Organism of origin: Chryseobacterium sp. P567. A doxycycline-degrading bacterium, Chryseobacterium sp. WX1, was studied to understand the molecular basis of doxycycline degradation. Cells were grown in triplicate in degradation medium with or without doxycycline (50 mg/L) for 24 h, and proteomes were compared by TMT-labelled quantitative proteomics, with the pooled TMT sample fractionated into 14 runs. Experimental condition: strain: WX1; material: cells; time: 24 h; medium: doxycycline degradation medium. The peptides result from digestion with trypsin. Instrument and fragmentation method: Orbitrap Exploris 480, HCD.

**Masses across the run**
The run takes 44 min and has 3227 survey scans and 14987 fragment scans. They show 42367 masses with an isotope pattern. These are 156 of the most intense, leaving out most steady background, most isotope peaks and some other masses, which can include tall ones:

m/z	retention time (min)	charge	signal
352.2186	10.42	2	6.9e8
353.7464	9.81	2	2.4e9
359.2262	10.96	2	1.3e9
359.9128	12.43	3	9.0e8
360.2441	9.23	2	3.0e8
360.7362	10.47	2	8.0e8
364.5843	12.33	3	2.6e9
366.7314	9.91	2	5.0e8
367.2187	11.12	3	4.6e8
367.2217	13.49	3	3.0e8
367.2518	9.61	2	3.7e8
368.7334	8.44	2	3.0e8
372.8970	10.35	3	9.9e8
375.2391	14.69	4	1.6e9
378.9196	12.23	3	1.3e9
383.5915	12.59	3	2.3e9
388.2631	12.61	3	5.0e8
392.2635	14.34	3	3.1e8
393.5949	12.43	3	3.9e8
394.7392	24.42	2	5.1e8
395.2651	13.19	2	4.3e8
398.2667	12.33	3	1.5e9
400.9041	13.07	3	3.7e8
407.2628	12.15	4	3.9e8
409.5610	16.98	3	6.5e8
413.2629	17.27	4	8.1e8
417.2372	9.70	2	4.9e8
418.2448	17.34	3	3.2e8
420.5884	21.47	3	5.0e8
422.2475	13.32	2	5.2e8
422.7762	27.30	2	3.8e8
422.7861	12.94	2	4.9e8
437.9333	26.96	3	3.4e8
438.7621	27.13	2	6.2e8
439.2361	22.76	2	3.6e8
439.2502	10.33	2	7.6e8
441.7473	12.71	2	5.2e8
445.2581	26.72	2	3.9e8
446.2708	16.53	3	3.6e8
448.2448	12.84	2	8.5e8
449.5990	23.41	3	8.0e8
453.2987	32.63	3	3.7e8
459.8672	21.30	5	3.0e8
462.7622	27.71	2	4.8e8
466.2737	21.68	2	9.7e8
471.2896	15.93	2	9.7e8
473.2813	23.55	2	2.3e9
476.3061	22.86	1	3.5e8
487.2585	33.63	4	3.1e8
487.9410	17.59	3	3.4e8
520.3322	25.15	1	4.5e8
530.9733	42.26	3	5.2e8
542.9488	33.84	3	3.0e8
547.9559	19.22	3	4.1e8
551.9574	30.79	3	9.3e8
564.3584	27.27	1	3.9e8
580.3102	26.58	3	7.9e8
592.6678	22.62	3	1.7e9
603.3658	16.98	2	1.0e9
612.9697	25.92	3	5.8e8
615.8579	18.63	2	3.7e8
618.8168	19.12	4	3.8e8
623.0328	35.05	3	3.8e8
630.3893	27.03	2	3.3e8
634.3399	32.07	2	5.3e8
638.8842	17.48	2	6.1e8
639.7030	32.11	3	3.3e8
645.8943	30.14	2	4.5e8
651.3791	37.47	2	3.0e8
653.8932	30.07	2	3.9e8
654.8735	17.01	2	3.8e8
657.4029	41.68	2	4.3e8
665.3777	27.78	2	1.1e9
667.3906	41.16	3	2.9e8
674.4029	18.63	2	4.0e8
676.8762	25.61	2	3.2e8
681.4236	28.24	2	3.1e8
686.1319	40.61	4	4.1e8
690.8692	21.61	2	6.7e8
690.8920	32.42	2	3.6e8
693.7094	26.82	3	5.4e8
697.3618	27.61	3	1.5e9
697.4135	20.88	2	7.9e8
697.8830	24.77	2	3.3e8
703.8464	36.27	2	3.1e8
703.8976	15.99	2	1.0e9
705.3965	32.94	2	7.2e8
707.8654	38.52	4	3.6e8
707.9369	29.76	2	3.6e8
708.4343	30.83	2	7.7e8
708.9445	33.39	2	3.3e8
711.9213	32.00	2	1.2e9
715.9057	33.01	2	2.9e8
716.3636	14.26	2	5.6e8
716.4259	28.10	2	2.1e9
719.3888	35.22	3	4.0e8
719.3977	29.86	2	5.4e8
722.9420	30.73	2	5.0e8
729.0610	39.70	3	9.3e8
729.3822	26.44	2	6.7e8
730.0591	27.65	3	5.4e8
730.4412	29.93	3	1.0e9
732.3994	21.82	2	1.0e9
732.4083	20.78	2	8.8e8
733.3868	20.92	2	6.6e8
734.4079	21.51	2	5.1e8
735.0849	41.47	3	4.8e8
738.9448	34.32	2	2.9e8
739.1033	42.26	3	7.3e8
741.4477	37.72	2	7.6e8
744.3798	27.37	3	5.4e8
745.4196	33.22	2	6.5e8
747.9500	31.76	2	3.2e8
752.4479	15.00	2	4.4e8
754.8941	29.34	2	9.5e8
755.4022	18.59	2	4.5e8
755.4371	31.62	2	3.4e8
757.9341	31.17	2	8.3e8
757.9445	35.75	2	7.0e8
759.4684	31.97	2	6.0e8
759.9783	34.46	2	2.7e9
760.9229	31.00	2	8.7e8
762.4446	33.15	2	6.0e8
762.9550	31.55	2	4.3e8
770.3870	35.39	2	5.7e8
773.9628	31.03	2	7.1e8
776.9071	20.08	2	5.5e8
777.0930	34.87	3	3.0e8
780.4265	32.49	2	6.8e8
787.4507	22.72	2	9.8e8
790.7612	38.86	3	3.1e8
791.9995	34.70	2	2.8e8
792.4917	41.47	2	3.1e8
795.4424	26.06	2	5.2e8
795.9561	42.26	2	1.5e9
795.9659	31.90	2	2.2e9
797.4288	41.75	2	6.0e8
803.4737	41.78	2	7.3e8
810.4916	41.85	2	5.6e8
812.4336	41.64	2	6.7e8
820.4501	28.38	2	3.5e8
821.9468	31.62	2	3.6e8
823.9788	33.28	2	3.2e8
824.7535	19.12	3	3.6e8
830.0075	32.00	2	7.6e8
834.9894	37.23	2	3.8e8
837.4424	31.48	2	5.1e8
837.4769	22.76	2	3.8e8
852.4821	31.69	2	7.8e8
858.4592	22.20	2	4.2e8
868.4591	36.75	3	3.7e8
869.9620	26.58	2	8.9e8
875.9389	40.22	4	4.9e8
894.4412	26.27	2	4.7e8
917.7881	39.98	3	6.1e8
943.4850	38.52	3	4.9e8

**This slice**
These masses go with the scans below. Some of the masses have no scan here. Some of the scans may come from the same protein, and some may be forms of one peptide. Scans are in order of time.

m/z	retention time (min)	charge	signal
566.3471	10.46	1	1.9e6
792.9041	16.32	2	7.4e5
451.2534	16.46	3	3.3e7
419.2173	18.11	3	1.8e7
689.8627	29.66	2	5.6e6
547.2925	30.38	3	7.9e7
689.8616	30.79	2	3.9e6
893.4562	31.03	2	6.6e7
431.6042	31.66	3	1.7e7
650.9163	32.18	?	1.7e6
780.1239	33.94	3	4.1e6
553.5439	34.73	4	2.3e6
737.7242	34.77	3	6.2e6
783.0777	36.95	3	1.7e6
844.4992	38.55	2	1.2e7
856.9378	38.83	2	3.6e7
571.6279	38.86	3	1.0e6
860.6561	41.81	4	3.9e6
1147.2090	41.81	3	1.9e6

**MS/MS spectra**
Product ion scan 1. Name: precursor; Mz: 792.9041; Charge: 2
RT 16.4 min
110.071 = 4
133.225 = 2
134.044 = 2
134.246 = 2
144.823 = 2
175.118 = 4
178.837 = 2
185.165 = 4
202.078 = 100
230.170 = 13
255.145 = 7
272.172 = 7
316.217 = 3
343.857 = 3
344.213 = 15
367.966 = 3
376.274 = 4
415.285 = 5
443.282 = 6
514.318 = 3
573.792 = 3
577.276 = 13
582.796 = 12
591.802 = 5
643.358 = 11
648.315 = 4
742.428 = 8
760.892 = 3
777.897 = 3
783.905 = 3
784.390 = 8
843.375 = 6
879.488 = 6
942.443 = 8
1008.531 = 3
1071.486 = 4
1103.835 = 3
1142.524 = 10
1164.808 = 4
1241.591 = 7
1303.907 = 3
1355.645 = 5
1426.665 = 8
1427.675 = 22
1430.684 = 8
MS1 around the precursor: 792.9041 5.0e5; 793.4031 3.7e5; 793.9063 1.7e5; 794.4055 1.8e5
Sequence: [+229.1629]-NVAEVHESSMPR (prob. 0.99)
Protein: Efflux RND transporter permease subunit (EU348_02275, A0A411DI43, Chryseobacterium indologenes)
What each peak is:
- b1, 344.213
- whole tag, 230.170
- y5, 577.276
- b9-H2O^2, 582.796
- b4, 643.358
- y10, 1142.524
- b5, 742.428
- p-NH3^2, 784.390
- y8, 942.443
- y11, 1241.591
- y2, 272.172
- y2-NH3, 255.145
- y7, 843.375
- b2, 443.282
- b6, 879.488
- b9^2, 591.802
- a2, 415.285
- y9, 1071.486
- Imm-H, 110.071
- b10-H2O^2, 648.315
- y1, 175.118
- a1, 316.217
- b3, 514.318
- b7, 1008.531

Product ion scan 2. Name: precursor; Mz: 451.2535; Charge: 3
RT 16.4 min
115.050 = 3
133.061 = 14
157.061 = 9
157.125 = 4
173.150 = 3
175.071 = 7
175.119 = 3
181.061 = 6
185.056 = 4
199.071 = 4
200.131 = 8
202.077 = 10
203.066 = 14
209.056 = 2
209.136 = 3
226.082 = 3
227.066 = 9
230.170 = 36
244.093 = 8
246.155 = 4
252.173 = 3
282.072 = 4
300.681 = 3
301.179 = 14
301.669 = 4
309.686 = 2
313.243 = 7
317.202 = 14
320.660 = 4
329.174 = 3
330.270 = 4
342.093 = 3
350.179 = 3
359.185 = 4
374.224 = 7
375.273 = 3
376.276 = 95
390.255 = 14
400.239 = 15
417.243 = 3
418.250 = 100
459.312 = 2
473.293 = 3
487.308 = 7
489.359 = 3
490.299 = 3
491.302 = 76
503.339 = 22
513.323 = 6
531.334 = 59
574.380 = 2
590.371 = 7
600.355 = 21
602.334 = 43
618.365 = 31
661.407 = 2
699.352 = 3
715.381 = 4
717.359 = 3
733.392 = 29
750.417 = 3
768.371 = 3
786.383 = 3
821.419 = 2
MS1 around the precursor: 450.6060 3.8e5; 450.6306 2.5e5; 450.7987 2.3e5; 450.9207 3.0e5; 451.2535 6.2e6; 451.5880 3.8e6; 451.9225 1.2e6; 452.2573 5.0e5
Sequence: [+229.1629]-STLSDQDK[+229.1629] (prob. 0.80); alternatively [+229.1629]-TSLSDQDK[+229.1629] (prob. 0.15)
Protein: DUF4142 domain-containing protein (EU348_22220, A0A411DTV0, Chryseobacterium indologenes), if the peptide is right
What each peak is, assuming the first:
- b2, 418.250
- y1, 376.276
- y2, 491.302
- b3, 531.334
- y3-NH3, 602.334
- whole tag, 230.170
- b4, 618.365
- b5, 733.392
- a3, 503.339
- b4-H2O, 600.355
- b2-H2O, 400.239
- y3-H2O^2, 301.179
- int. SD, 203.066
- b1, 317.202
- a2, 390.255
- int. DQ, 244.093
- a4, 590.371
- int. SD-CO, 175.071
- b3-H2O, 513.323
- int. SD-H2O, 185.056
- b5-H2O, 715.381
- y4-NH3^2, 359.185
- y2^2, 246.155
- y3-NH3^2, 301.669
- y2-H2O, 473.293
- y4-NH3, 717.359
- y5, 821.419

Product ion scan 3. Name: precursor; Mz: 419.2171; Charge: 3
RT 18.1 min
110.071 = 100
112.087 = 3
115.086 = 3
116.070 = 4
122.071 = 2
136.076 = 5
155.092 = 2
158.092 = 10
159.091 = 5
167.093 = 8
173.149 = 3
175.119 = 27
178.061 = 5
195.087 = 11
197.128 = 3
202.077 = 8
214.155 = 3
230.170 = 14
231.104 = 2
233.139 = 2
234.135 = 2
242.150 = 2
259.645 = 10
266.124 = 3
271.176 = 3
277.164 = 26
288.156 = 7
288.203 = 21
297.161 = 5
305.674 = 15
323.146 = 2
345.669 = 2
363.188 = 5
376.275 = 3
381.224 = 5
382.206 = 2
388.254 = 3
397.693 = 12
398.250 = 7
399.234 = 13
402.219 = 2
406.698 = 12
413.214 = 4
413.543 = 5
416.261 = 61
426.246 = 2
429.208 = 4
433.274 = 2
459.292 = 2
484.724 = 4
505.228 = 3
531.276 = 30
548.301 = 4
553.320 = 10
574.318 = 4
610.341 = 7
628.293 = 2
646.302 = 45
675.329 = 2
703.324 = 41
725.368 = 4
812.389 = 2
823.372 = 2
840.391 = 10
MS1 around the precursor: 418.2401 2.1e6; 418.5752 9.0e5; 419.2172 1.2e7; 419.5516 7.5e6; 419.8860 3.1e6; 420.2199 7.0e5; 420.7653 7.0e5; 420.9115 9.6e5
Sequence: [+229.1629]-WDDGHQLR (prob. 0.99)
Protein: T9SS type A sorting domain-containing protein (EU348_13510, A0A411DP44, Chryseobacterium indologenes)
What each peak is:
- Imm-H, 110.071
- y3, 416.261
- b3, 646.302
- b4, 703.324
- b2, 531.276
- y1, 175.119
- y4^2, 277.164
- y2, 288.203
- y5^2, 305.674
- whole tag, 230.170
- y3-NH3, 399.234
- int. GH, 195.087
- y4, 553.320
- y1-NH3, 158.092
- b5, 840.391
- int. GH-CO, 167.093
- y5, 610.341
- y3-H2O, 398.250
- Imm-W, 159.091
- y5-NH3^2, 297.161
- p-NH3^3, 413.543
- y6^2, 363.188
- y6, 725.368
- p-H2O^3, 413.214
- b6^2, 484.724
- y2-NH3, 271.176
- int. QL-CO, 214.155
- a1, 388.254
- Imm-R-NH3, 112.087
- int. HQ, 266.124
- int. GHQ, 323.146
- a4, 675.329
- a5, 812.389
- b3-H2O, 628.293
- y7-NH3, 823.372
- int. QL, 242.150

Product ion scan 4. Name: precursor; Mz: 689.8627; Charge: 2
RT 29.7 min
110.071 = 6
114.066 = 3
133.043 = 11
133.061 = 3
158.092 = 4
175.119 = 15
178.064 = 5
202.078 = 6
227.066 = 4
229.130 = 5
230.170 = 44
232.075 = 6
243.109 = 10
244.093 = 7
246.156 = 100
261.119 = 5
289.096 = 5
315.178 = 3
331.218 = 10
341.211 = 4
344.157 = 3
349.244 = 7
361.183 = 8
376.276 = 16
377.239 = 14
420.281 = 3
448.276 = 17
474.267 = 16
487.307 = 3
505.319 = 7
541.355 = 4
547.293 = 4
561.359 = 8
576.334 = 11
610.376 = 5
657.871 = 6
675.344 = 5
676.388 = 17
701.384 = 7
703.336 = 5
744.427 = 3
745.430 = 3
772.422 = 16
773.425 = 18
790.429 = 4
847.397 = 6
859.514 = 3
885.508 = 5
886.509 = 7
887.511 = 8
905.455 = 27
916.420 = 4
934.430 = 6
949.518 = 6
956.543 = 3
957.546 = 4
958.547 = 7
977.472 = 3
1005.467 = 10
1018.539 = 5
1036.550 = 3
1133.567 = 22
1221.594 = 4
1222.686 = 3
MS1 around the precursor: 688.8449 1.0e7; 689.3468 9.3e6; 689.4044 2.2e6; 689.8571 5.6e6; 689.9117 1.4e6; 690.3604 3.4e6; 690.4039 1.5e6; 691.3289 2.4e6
Sequence: [+229.1629]-FAIDNDLN[+0.9840]AR (prob. 0.99)
Protein: a variant or close relative of 4Fe-4S dicluster domain-containing protein (EU348_18225, A0A411DRM4, Chryseobacterium indologenes)
What each peak is:
- y2, 246.156
- whole tag, 230.170
- b6, 905.455
- b8, 1133.567
- b2, 448.276
- b4, 676.388
- b5-H2O, 772.422
- y4, 474.267
- y1, 175.119
- b1, 377.239
- b3, 561.359
- y3, 361.183
- a1, 349.244
- y2-NH3, 229.130
- y6, 703.336
- b7, 1018.539
- y1-NH3, 158.092
- b5, 790.429
- a2, 420.281
- y3-NH3, 344.157

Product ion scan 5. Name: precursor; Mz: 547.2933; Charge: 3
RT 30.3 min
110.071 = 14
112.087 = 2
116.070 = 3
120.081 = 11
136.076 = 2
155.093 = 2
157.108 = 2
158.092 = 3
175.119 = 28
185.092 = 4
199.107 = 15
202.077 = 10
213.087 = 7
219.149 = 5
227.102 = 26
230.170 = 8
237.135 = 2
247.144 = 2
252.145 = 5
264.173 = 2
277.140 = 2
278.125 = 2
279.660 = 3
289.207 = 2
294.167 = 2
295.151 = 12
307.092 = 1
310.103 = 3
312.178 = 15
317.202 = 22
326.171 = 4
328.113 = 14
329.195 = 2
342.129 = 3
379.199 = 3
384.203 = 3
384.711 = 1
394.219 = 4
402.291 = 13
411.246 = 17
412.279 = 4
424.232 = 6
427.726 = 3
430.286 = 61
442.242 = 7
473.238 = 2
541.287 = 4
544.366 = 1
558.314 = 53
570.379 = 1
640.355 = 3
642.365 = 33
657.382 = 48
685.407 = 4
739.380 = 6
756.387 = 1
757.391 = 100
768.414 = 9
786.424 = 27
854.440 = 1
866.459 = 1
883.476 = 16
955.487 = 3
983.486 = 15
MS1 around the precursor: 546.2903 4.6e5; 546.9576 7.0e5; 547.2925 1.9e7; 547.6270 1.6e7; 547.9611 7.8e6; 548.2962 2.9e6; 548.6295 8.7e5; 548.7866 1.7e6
Sequence: [+229.1629]-SLPDDPEVFVHR (prob. 0.99)
Protein: DEAD/DEAH box helicase (EU348_16960, A0A411DR08, Chryseobacterium indologenes)
What each peak is:
- b5, 757.391
- b2, 430.286
- y4, 558.314
- y5, 657.382
- b4, 642.365
- y1, 175.119
- y6, 786.424
- int. PE, 227.102
- b1, 317.202
- y3, 411.246
- y7, 883.476
- int. PE-CO, 199.107
- b7, 983.486
- y2, 312.178
- int. PDD, 328.113
- Imm-H, 110.071
- a2, 402.291
- y2-NH3, 295.151
- Imm-F, 120.081
- y6-H2O, 768.414
- whole tag, 230.170
- y7^2, 442.242
- int. PD, 213.087
- b5-H2O, 739.380
- int. VF-CO, 219.149
- int. LPD, 326.171
- p-H2O^3, 541.287
- int. PD-CO, 185.092
- b2-H2O, 412.279
- y3-NH3, 394.219
- a7, 955.487
- y4^2, 279.660
- y5-NH3, 640.355
- int. DPE, 342.129
- y1-NH3, 158.092
- int. FVH, 384.203
- a1, 289.207
- int. VH, 237.135
- int. VF, 247.144
- y5^2, 329.195
- Imm-R-NH3, 112.087
- y1-H2O, 157.108
- y2-H2O, 294.167
- int. PEVF, 473.238
- y7-NH3, 866.459
- b6, 854.440
- y6-H2O^2, 384.711

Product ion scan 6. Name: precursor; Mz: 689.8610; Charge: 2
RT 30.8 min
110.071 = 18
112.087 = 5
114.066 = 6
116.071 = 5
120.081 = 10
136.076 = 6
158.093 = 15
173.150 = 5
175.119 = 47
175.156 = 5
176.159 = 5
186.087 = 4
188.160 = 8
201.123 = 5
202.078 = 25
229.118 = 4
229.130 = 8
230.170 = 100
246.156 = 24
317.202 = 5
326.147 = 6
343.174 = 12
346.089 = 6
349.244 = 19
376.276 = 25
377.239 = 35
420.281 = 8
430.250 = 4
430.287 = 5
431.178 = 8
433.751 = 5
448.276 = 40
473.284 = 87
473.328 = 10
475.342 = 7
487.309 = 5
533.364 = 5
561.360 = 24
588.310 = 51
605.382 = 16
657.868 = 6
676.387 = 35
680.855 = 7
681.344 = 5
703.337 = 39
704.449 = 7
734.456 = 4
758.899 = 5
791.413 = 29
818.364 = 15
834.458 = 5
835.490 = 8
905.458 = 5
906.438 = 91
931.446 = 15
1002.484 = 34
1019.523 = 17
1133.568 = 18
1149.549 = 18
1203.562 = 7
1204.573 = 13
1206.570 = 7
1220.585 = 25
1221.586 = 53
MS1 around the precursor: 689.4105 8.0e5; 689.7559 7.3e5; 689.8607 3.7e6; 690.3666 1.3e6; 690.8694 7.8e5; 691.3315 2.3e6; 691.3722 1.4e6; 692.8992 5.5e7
Same precursor as scan 4. A modification may sit on another residue here, which would move the fragments between the two sites. Recurring here: that scan's b1, b2, b3, b4, b8, y1, y2 and y6.
Sequence: [+229.1629]-FAIDN[+0.9840]DLNAR (prob. 0.99)
Protein: a variant or close relative of 4Fe-4S dicluster domain-containing protein (EU348_18225, A0A411DRM4, Chryseobacterium indologenes)
What each peak is:
- whole tag, 230.170
- b6, 906.438
- y4, 473.284
- y5, 588.310
- y1, 175.119
- b2, 448.276
- y6, 703.337
- b1, 377.239
- b4, 676.387
- y9, 1002.484
- b5, 791.413
- b3, 561.360
- y2, 246.156
- a1, 349.244
- b8, 1133.568
- b7, 1019.523
- y8, 931.446
- y1-NH3, 158.093
- y7, 818.364
- y3-NH3, 343.174
- Imm-F, 120.081
- a2, 420.281
- y2-NH3, 229.130
- p-H2O^2, 680.855
- int. DN[+0.9840]D, 346.089
- a3, 533.364
- Imm-R-NH3, 112.087
- int. ID-CO, 201.123
- p-NH3^2, 681.344
- int. NA, 186.087
- int. ID, 229.118

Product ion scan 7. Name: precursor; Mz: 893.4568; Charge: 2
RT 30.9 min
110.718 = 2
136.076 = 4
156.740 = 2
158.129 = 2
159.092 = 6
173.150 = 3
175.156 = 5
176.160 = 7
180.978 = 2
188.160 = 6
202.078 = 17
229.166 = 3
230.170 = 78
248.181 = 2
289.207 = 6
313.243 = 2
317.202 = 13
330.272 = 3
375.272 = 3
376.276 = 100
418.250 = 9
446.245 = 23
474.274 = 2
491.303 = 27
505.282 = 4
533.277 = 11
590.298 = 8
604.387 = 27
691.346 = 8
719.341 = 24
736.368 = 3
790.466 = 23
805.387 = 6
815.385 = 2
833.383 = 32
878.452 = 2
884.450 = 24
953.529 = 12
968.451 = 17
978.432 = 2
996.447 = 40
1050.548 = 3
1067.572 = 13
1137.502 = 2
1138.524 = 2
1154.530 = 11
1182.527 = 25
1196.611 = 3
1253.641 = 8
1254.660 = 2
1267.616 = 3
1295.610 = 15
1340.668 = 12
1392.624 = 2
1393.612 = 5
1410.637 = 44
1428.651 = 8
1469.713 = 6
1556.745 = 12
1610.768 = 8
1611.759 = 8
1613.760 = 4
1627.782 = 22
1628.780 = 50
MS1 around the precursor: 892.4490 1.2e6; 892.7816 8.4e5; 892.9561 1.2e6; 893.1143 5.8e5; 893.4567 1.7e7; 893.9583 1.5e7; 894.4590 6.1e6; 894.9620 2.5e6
Sequence: [+229.1629]-SESGENYWLDK[+229.1629] (prob. 0.99)
Protein: Tyrosine--tRNA ligase (tyrS, A0A411DQX1, Chryseobacterium indologenes)
What each peak is:
- y1, 376.276
- whole tag, 230.170
- b10, 1410.637
- b7, 996.447
- b6, 833.383
- y3, 604.387
- y2, 491.303
- b8, 1182.527
- b5, 719.341
- p-H2O^2, 884.450
- y4, 790.466
- b2, 446.245
- a7, 968.451
- b9, 1295.610
- b1, 317.202
- y6, 1067.572
- y9, 1340.668
- y5, 953.529
- b3, 533.277
- a8, 1154.530
- a2, 418.250
- y8, 1253.641
- a5, 691.346
- b4, 590.298
- Imm-W, 159.092
- a6, 805.387
- y10, 1469.713
- a1, 289.207
- b10-NH3, 1393.612
- a3, 505.282
- Imm-Y, 136.076
- y7, 1196.611
- a9, 1267.616
- y6-NH3, 1050.548
- b10-H2O, 1392.624
- y2-NH3, 474.274
- b7-H2O, 978.432

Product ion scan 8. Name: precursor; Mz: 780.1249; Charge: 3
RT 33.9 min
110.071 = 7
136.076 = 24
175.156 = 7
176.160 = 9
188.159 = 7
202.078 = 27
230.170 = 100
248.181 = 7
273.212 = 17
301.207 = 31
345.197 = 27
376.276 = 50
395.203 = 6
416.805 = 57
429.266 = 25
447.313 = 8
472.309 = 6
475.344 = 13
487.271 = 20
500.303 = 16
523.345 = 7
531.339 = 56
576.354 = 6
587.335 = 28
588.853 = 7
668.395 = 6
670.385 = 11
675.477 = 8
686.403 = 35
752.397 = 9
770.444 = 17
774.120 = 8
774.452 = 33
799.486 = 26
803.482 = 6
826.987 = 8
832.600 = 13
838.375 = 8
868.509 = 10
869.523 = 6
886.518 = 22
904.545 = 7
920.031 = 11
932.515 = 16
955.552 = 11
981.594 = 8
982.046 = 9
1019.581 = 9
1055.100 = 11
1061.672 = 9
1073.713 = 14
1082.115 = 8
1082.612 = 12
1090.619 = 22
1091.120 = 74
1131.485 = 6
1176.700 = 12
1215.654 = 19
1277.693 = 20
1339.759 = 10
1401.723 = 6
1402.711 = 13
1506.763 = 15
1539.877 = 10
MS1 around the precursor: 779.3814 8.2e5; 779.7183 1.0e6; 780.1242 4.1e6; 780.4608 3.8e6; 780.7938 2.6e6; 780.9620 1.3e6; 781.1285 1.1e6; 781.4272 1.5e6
Sequence: [+229.1629]-AQASVLSLYDNDK[+229.1629]VK[+229.1629] (prob. 0.99)
Protein: 4Fe-4S dicluster domain-containing protein (EU348_18225, A0A411DRM4, Chryseobacterium indologenes)
What each peak is:
- whole tag, 230.170
- y3^2, 416.805
- y5^2, 531.339
- y1, 376.276
- b5, 686.403
- p-NH3^3, 774.452
- b1, 301.207
- b4, 587.335
- b6, 799.486
- b2, 429.266
- Imm-Y, 136.076
- b7, 886.518
- b10, 1277.693
- a1, 273.212
- y9^2, 770.444
- b13^2, 932.515
- b3, 500.303
- b12, 1506.763
- y3, 832.600
- y2, 475.344
- y6, 1176.700
- y13^2, 955.552
- y7^2, 670.385
- y12^2, 920.031
- y7, 1339.759
- b7-H2O, 868.509
- y9, 1539.877
- y14^2, 1019.581
- b14^2, 982.046
- y5, 1061.672
- y10^2, 826.987
- p-H2O^3, 774.120
- b8-H2O, 981.594
- y6^2, 588.853
- b5-H2O, 668.395
- a3, 472.309

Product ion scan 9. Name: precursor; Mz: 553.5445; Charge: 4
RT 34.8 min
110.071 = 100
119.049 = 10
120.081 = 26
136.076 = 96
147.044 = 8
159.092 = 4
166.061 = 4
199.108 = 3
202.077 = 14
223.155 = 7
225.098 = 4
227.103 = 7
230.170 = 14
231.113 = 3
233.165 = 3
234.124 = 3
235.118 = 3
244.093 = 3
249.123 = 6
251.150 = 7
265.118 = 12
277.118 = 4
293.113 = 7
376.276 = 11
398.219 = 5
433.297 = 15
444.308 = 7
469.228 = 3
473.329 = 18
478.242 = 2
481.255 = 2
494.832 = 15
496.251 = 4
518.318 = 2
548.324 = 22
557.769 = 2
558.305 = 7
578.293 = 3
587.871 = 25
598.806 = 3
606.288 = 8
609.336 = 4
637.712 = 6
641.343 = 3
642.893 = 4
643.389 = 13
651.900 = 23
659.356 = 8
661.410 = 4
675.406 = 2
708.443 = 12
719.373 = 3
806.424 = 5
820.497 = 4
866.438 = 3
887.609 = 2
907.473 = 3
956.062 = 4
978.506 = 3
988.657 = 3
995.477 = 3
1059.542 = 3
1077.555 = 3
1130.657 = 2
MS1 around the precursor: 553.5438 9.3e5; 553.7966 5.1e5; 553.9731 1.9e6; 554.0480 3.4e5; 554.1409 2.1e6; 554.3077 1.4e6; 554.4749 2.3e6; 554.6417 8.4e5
Sequence: [+229.1629]-VNDTFTANETDLIDGK[+229.1629] (prob. 0.99)
Protein: Tyrosine--tRNA ligase (tyrS, A0A411DQX1, Chryseobacterium indologenes)
What each peak is:
- Imm-F, 120.081
- y3, 548.324
- y2, 433.297
- whole tag, 230.170
- y1, 376.276
- b4, 659.356
- b3, 558.305
- b5, 806.424
- y4, 661.410
- b6, 907.473
- b4-H2O, 641.343
- b7, 978.506

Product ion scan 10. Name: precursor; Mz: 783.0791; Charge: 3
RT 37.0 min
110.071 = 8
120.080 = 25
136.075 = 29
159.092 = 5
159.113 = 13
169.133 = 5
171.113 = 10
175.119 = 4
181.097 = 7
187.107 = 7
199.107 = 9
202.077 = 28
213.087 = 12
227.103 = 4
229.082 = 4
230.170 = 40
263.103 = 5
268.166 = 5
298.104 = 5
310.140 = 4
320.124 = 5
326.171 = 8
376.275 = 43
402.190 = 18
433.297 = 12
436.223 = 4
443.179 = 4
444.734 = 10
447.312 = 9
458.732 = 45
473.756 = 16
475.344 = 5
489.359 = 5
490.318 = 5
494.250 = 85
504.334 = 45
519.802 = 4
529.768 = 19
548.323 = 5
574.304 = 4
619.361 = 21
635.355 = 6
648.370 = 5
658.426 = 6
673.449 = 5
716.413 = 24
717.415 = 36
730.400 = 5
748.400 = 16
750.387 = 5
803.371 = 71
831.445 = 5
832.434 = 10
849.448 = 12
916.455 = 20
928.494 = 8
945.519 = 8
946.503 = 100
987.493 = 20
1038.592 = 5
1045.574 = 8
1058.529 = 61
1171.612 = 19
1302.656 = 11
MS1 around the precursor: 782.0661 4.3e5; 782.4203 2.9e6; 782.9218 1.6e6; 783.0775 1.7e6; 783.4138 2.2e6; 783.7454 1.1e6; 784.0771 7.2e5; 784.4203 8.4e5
Sequence: [+229.1629]-TNENDIAALMVPTQ[+0.9840]DGAK[+229.1629] (prob. 0.99)
Protein: Efflux RND transporter permease subunit (EU348_02275, A0A411DI43, Chryseobacterium indologenes)
What each peak is:
- y7, 946.503
- b5, 803.371
- b8, 1058.529
- y3, 504.334
- y1, 376.275
- whole tag, 230.170
- y4, 619.361
- b7, 987.493
- b6, 916.455
- b9, 1171.612
- y5, 748.400
- y7^2, 473.756
- y6, 849.448
- b10, 1302.656
- int. PT-CO, 171.113
- int. PT, 199.107
- y2, 447.312
- y8, 1045.574
- y7-H2O, 928.494
- int. PT-H2O, 181.097
- y6-H2O, 831.445
- b3, 574.304
- int. PTQ[+0.9840]D, 443.179

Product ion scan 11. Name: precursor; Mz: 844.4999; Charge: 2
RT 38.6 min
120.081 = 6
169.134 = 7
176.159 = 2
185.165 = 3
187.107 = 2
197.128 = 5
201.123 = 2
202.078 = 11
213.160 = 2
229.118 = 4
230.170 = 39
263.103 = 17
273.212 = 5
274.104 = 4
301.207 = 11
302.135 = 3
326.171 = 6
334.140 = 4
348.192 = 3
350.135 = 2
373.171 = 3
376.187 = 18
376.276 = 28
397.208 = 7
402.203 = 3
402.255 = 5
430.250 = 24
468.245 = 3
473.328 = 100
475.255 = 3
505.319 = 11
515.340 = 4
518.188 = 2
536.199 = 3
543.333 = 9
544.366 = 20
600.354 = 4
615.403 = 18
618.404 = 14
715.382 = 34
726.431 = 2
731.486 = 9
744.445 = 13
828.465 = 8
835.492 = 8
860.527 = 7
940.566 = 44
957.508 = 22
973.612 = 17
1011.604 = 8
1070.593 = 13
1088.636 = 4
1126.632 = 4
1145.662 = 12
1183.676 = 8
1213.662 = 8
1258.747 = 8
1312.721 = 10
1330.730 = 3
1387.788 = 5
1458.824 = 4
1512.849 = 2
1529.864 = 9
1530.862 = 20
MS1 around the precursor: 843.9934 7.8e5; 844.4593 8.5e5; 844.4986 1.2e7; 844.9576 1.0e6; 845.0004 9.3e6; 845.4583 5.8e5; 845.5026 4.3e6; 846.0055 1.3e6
Sequence: [+229.1629]-AEIGDIEILEK[+229.1629] (prob. 0.99)
Protein: DEAD/DEAH box helicase (EU348_16960, A0A411DR08, Chryseobacterium indologenes)
What each peak is:
- whole tag, 230.170
- b5, 715.382
- y1, 376.276
- b2, 430.250
- b7, 957.508
- y6, 973.612
- y3, 618.404
- b8, 1070.593
- y8, 1145.662
- y2, 505.319
- b1, 301.207
- b10, 1312.721
- b3, 543.333
- y4, 731.486
- y9, 1258.747
- b9, 1183.676
- b6, 828.465
- p-H2O^2, 835.492
- y5, 860.527
- y10, 1387.788
- a2, 402.255
- a1, 273.212
- a3, 515.340
- b4, 600.354
- y7, 1088.636

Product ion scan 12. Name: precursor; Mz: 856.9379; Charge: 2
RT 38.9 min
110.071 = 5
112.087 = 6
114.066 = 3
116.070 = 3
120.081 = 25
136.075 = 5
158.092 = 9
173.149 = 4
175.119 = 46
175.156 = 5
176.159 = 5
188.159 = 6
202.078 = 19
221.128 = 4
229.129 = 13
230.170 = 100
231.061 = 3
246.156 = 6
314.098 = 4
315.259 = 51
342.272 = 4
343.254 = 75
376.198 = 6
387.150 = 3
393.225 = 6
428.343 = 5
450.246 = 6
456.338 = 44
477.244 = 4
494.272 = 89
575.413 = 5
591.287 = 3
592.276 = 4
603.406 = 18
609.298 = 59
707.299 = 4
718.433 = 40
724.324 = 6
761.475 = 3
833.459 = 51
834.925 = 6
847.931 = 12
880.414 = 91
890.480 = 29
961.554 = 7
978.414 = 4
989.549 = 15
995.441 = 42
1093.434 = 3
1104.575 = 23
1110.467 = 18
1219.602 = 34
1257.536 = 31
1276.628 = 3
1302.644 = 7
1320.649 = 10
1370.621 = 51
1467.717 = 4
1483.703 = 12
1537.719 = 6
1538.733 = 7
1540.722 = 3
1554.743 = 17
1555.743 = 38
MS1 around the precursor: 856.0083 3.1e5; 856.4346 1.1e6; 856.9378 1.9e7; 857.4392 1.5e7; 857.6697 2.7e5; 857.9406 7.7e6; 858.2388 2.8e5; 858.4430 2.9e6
Sequence: [+229.1629]-ILFDDGVDDTFAR (prob. 0.99)
Protein: Efflux RND transporter permease subunit (EU348_02275, A0A411DI43, Chryseobacterium indologenes)
What each peak is:
- whole tag, 230.170
- y8, 880.414
- y4, 494.272
- b1, 343.254
- y5, 609.298
- y12, 1370.621
- b5, 833.459
- a1, 315.259
- y1, 175.119
- b2, 456.338
- y9, 995.441
- b4, 718.433
- b9, 1219.602
- y11, 1257.536
- b6, 890.480
- Imm-F, 120.081
- b8, 1104.575
- y10, 1110.467
- b3, 603.406
- b7, 989.549
- y2-NH3, 229.129
- p-H2O^2, 847.931
- b10, 1320.649
- y1-NH3, 158.092
- a7, 961.554
- b10-H2O, 1302.644
- y3, 393.225
- y3-NH3, 376.198
- Imm-R-NH3, 112.087
- y2, 246.156
- y6, 724.324
- a2, 428.343
- a3, 575.413
- b11, 1467.717
- y9-NH3, 978.414
- y4-NH3, 477.244
- y6-NH3, 707.299
- y5-NH3, 592.276
- y5-H2O, 591.287
- y10-NH3, 1093.434
- int. DD, 231.061
- int. DDGV, 387.150

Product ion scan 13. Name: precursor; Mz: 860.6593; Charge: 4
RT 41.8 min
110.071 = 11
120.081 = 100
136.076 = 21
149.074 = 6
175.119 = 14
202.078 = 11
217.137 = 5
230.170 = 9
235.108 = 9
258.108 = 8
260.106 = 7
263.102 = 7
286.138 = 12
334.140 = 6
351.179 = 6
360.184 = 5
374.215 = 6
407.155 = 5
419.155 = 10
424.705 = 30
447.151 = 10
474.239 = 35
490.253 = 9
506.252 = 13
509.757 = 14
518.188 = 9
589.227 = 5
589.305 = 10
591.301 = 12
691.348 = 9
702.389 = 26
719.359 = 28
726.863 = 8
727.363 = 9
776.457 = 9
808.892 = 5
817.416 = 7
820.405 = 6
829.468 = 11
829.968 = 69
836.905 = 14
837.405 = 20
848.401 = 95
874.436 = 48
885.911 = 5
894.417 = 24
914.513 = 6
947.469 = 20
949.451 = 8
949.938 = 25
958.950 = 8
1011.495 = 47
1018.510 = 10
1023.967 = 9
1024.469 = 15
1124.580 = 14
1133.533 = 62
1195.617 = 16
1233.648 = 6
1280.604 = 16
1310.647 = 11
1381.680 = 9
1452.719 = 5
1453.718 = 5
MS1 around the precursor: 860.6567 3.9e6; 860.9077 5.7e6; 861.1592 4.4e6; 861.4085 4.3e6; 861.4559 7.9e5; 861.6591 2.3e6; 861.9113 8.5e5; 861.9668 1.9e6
Sequence: [+229.1629]-METQEVADFLMQN[+0.9840]GYAADALHGDLSQAQR (prob. 0.90)
Protein: DEAD/DEAH box helicase (EU348_16960, A0A411DR08, Chryseobacterium indologenes)
What each peak is:
- Imm-F, 120.081
- b5, 848.401
- b8, 1133.533
- y8, 874.436
- y9, 1011.495
- b4, 719.359
- y6, 702.389
- y18-NH3^2, 949.938
- y17^2, 894.417
- Imm-Y, 136.076
- b6, 947.469
- y16^2+i, 837.405
- b9, 1280.604
- y11, 1195.617
- y19^2+i, 1024.469
- y16^2, 836.905
- y1, 175.119
- y10, 1124.580
- y9^2, 506.252
- b3, 591.301
- int. VAD, 286.138
- Imm-H, 110.071
- y12, 1310.647
- y5, 589.305
- b7, 1018.510
- b2, 490.253
- y19^2, 1023.967
- y14^2+i, 727.363
- int. YA, 235.108
- y13, 1381.680
- whole tag, 230.170
- y13^2, 691.348
- int. QE, 258.108
- y18-H2O^2, 949.451
- y14^2, 726.863
- y7, 817.416
- int. MQ, 260.106
- int. DF, 263.102
- int. ADF, 334.140
- y3, 374.215
- a5, 820.405
- y14+i, 1453.718
- y14, 1452.719
- int. N[+0.9840]GYA, 407.155
- y17-NH3^2, 885.911

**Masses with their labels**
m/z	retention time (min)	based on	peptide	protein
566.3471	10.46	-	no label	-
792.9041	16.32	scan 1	[+229.1629]-NVAEVHESSMPR	Efflux RND transporter permease subunit (A0A411DI43)
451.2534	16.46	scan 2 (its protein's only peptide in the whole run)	[+229.1629]-STLSDQDK[+229.1629] (uncertain)	DUF4142 domain-containing protein (A0A411DTV0), if the peptide is right (rests on one peptide)
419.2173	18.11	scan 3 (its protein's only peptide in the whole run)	[+229.1629]-WDDGHQLR	T9SS type A sorting domain-containing protein (A0A411DP44) (rests on one peptide)
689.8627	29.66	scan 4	[+229.1629]-FAIDNDLN[+0.9840]AR	a variant or close relative of 4Fe-4S dicluster domain-containing protein (A0A411DRM4)
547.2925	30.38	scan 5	[+229.1629]-SLPDDPEVFVHR	DEAD/DEAH box helicase (A0A411DR08)
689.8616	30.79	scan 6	[+229.1629]-FAIDN[+0.9840]DLNAR	a variant or close relative of 4Fe-4S dicluster domain-containing protein (A0A411DRM4)
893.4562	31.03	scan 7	[+229.1629]-SESGENYWLDK[+229.1629]	tyrS
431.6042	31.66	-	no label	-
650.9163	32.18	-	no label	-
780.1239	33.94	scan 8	[+229.1629]-AQASVLSLYDNDK[+229.1629]VK[+229.1629]	4Fe-4S dicluster domain-containing protein (A0A411DRM4)
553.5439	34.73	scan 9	[+229.1629]-VNDTFTANETDLIDGK[+229.1629]	tyrS
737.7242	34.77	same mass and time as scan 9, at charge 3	[+229.1629]-VNDTFTANETDLIDGK[+229.1629]	tyrS
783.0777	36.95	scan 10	[+229.1629]-TNENDIAALMVPTQ[+0.9840]DGAK[+229.1629]	Efflux RND transporter permease subunit (A0A411DI43)
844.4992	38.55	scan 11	[+229.1629]-AEIGDIEILEK[+229.1629]	DEAD/DEAH box helicase (A0A411DR08)
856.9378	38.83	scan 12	[+229.1629]-ILFDDGVDDTFAR	Efflux RND transporter permease subunit (A0A411DI43)
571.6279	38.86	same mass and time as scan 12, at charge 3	[+229.1629]-ILFDDGVDDTFAR	Efflux RND transporter permease subunit (A0A411DI43)
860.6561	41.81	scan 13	[+229.1629]-METQEVADFLMQN[+0.9840]GYAADALHGDLSQAQR	DEAD/DEAH box helicase (A0A411DR08)
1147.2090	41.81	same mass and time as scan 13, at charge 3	[+229.1629]-METQEVADFLMQN[+0.9840]GYAADALHGDLSQAQR	DEAD/DEAH box helicase (A0A411DR08)

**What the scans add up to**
- Scans 1, 10 and 12: 3 peptides of Efflux RND transporter permease subunit (EU348_02275, A0A411DI43, Chryseobacterium indologenes). These scans cover residues 98-110, 259-270 and 775-792 of its 1032 residues.
- Scans 4, 6 and 8: 2 peptides of 4Fe-4S dicluster domain-containing protein (EU348_18225, A0A411DRM4, Chryseobacterium indologenes) or of its close relatives.
- Scans 5, 11 and 13: 3 peptides of DEAD/DEAH box helicase (EU348_16960, A0A411DR08, Chryseobacterium indologenes). These scans cover residues 253-281, 318-329 and 521-531 of its 565 residues.
- Scans 7 and 9: 2 peptides of Tyrosine--tRNA ligase (tyrS, A0A411DQX1, Chryseobacterium indologenes). These scans cover residues 238-248 and 399-414 of its 431 residues.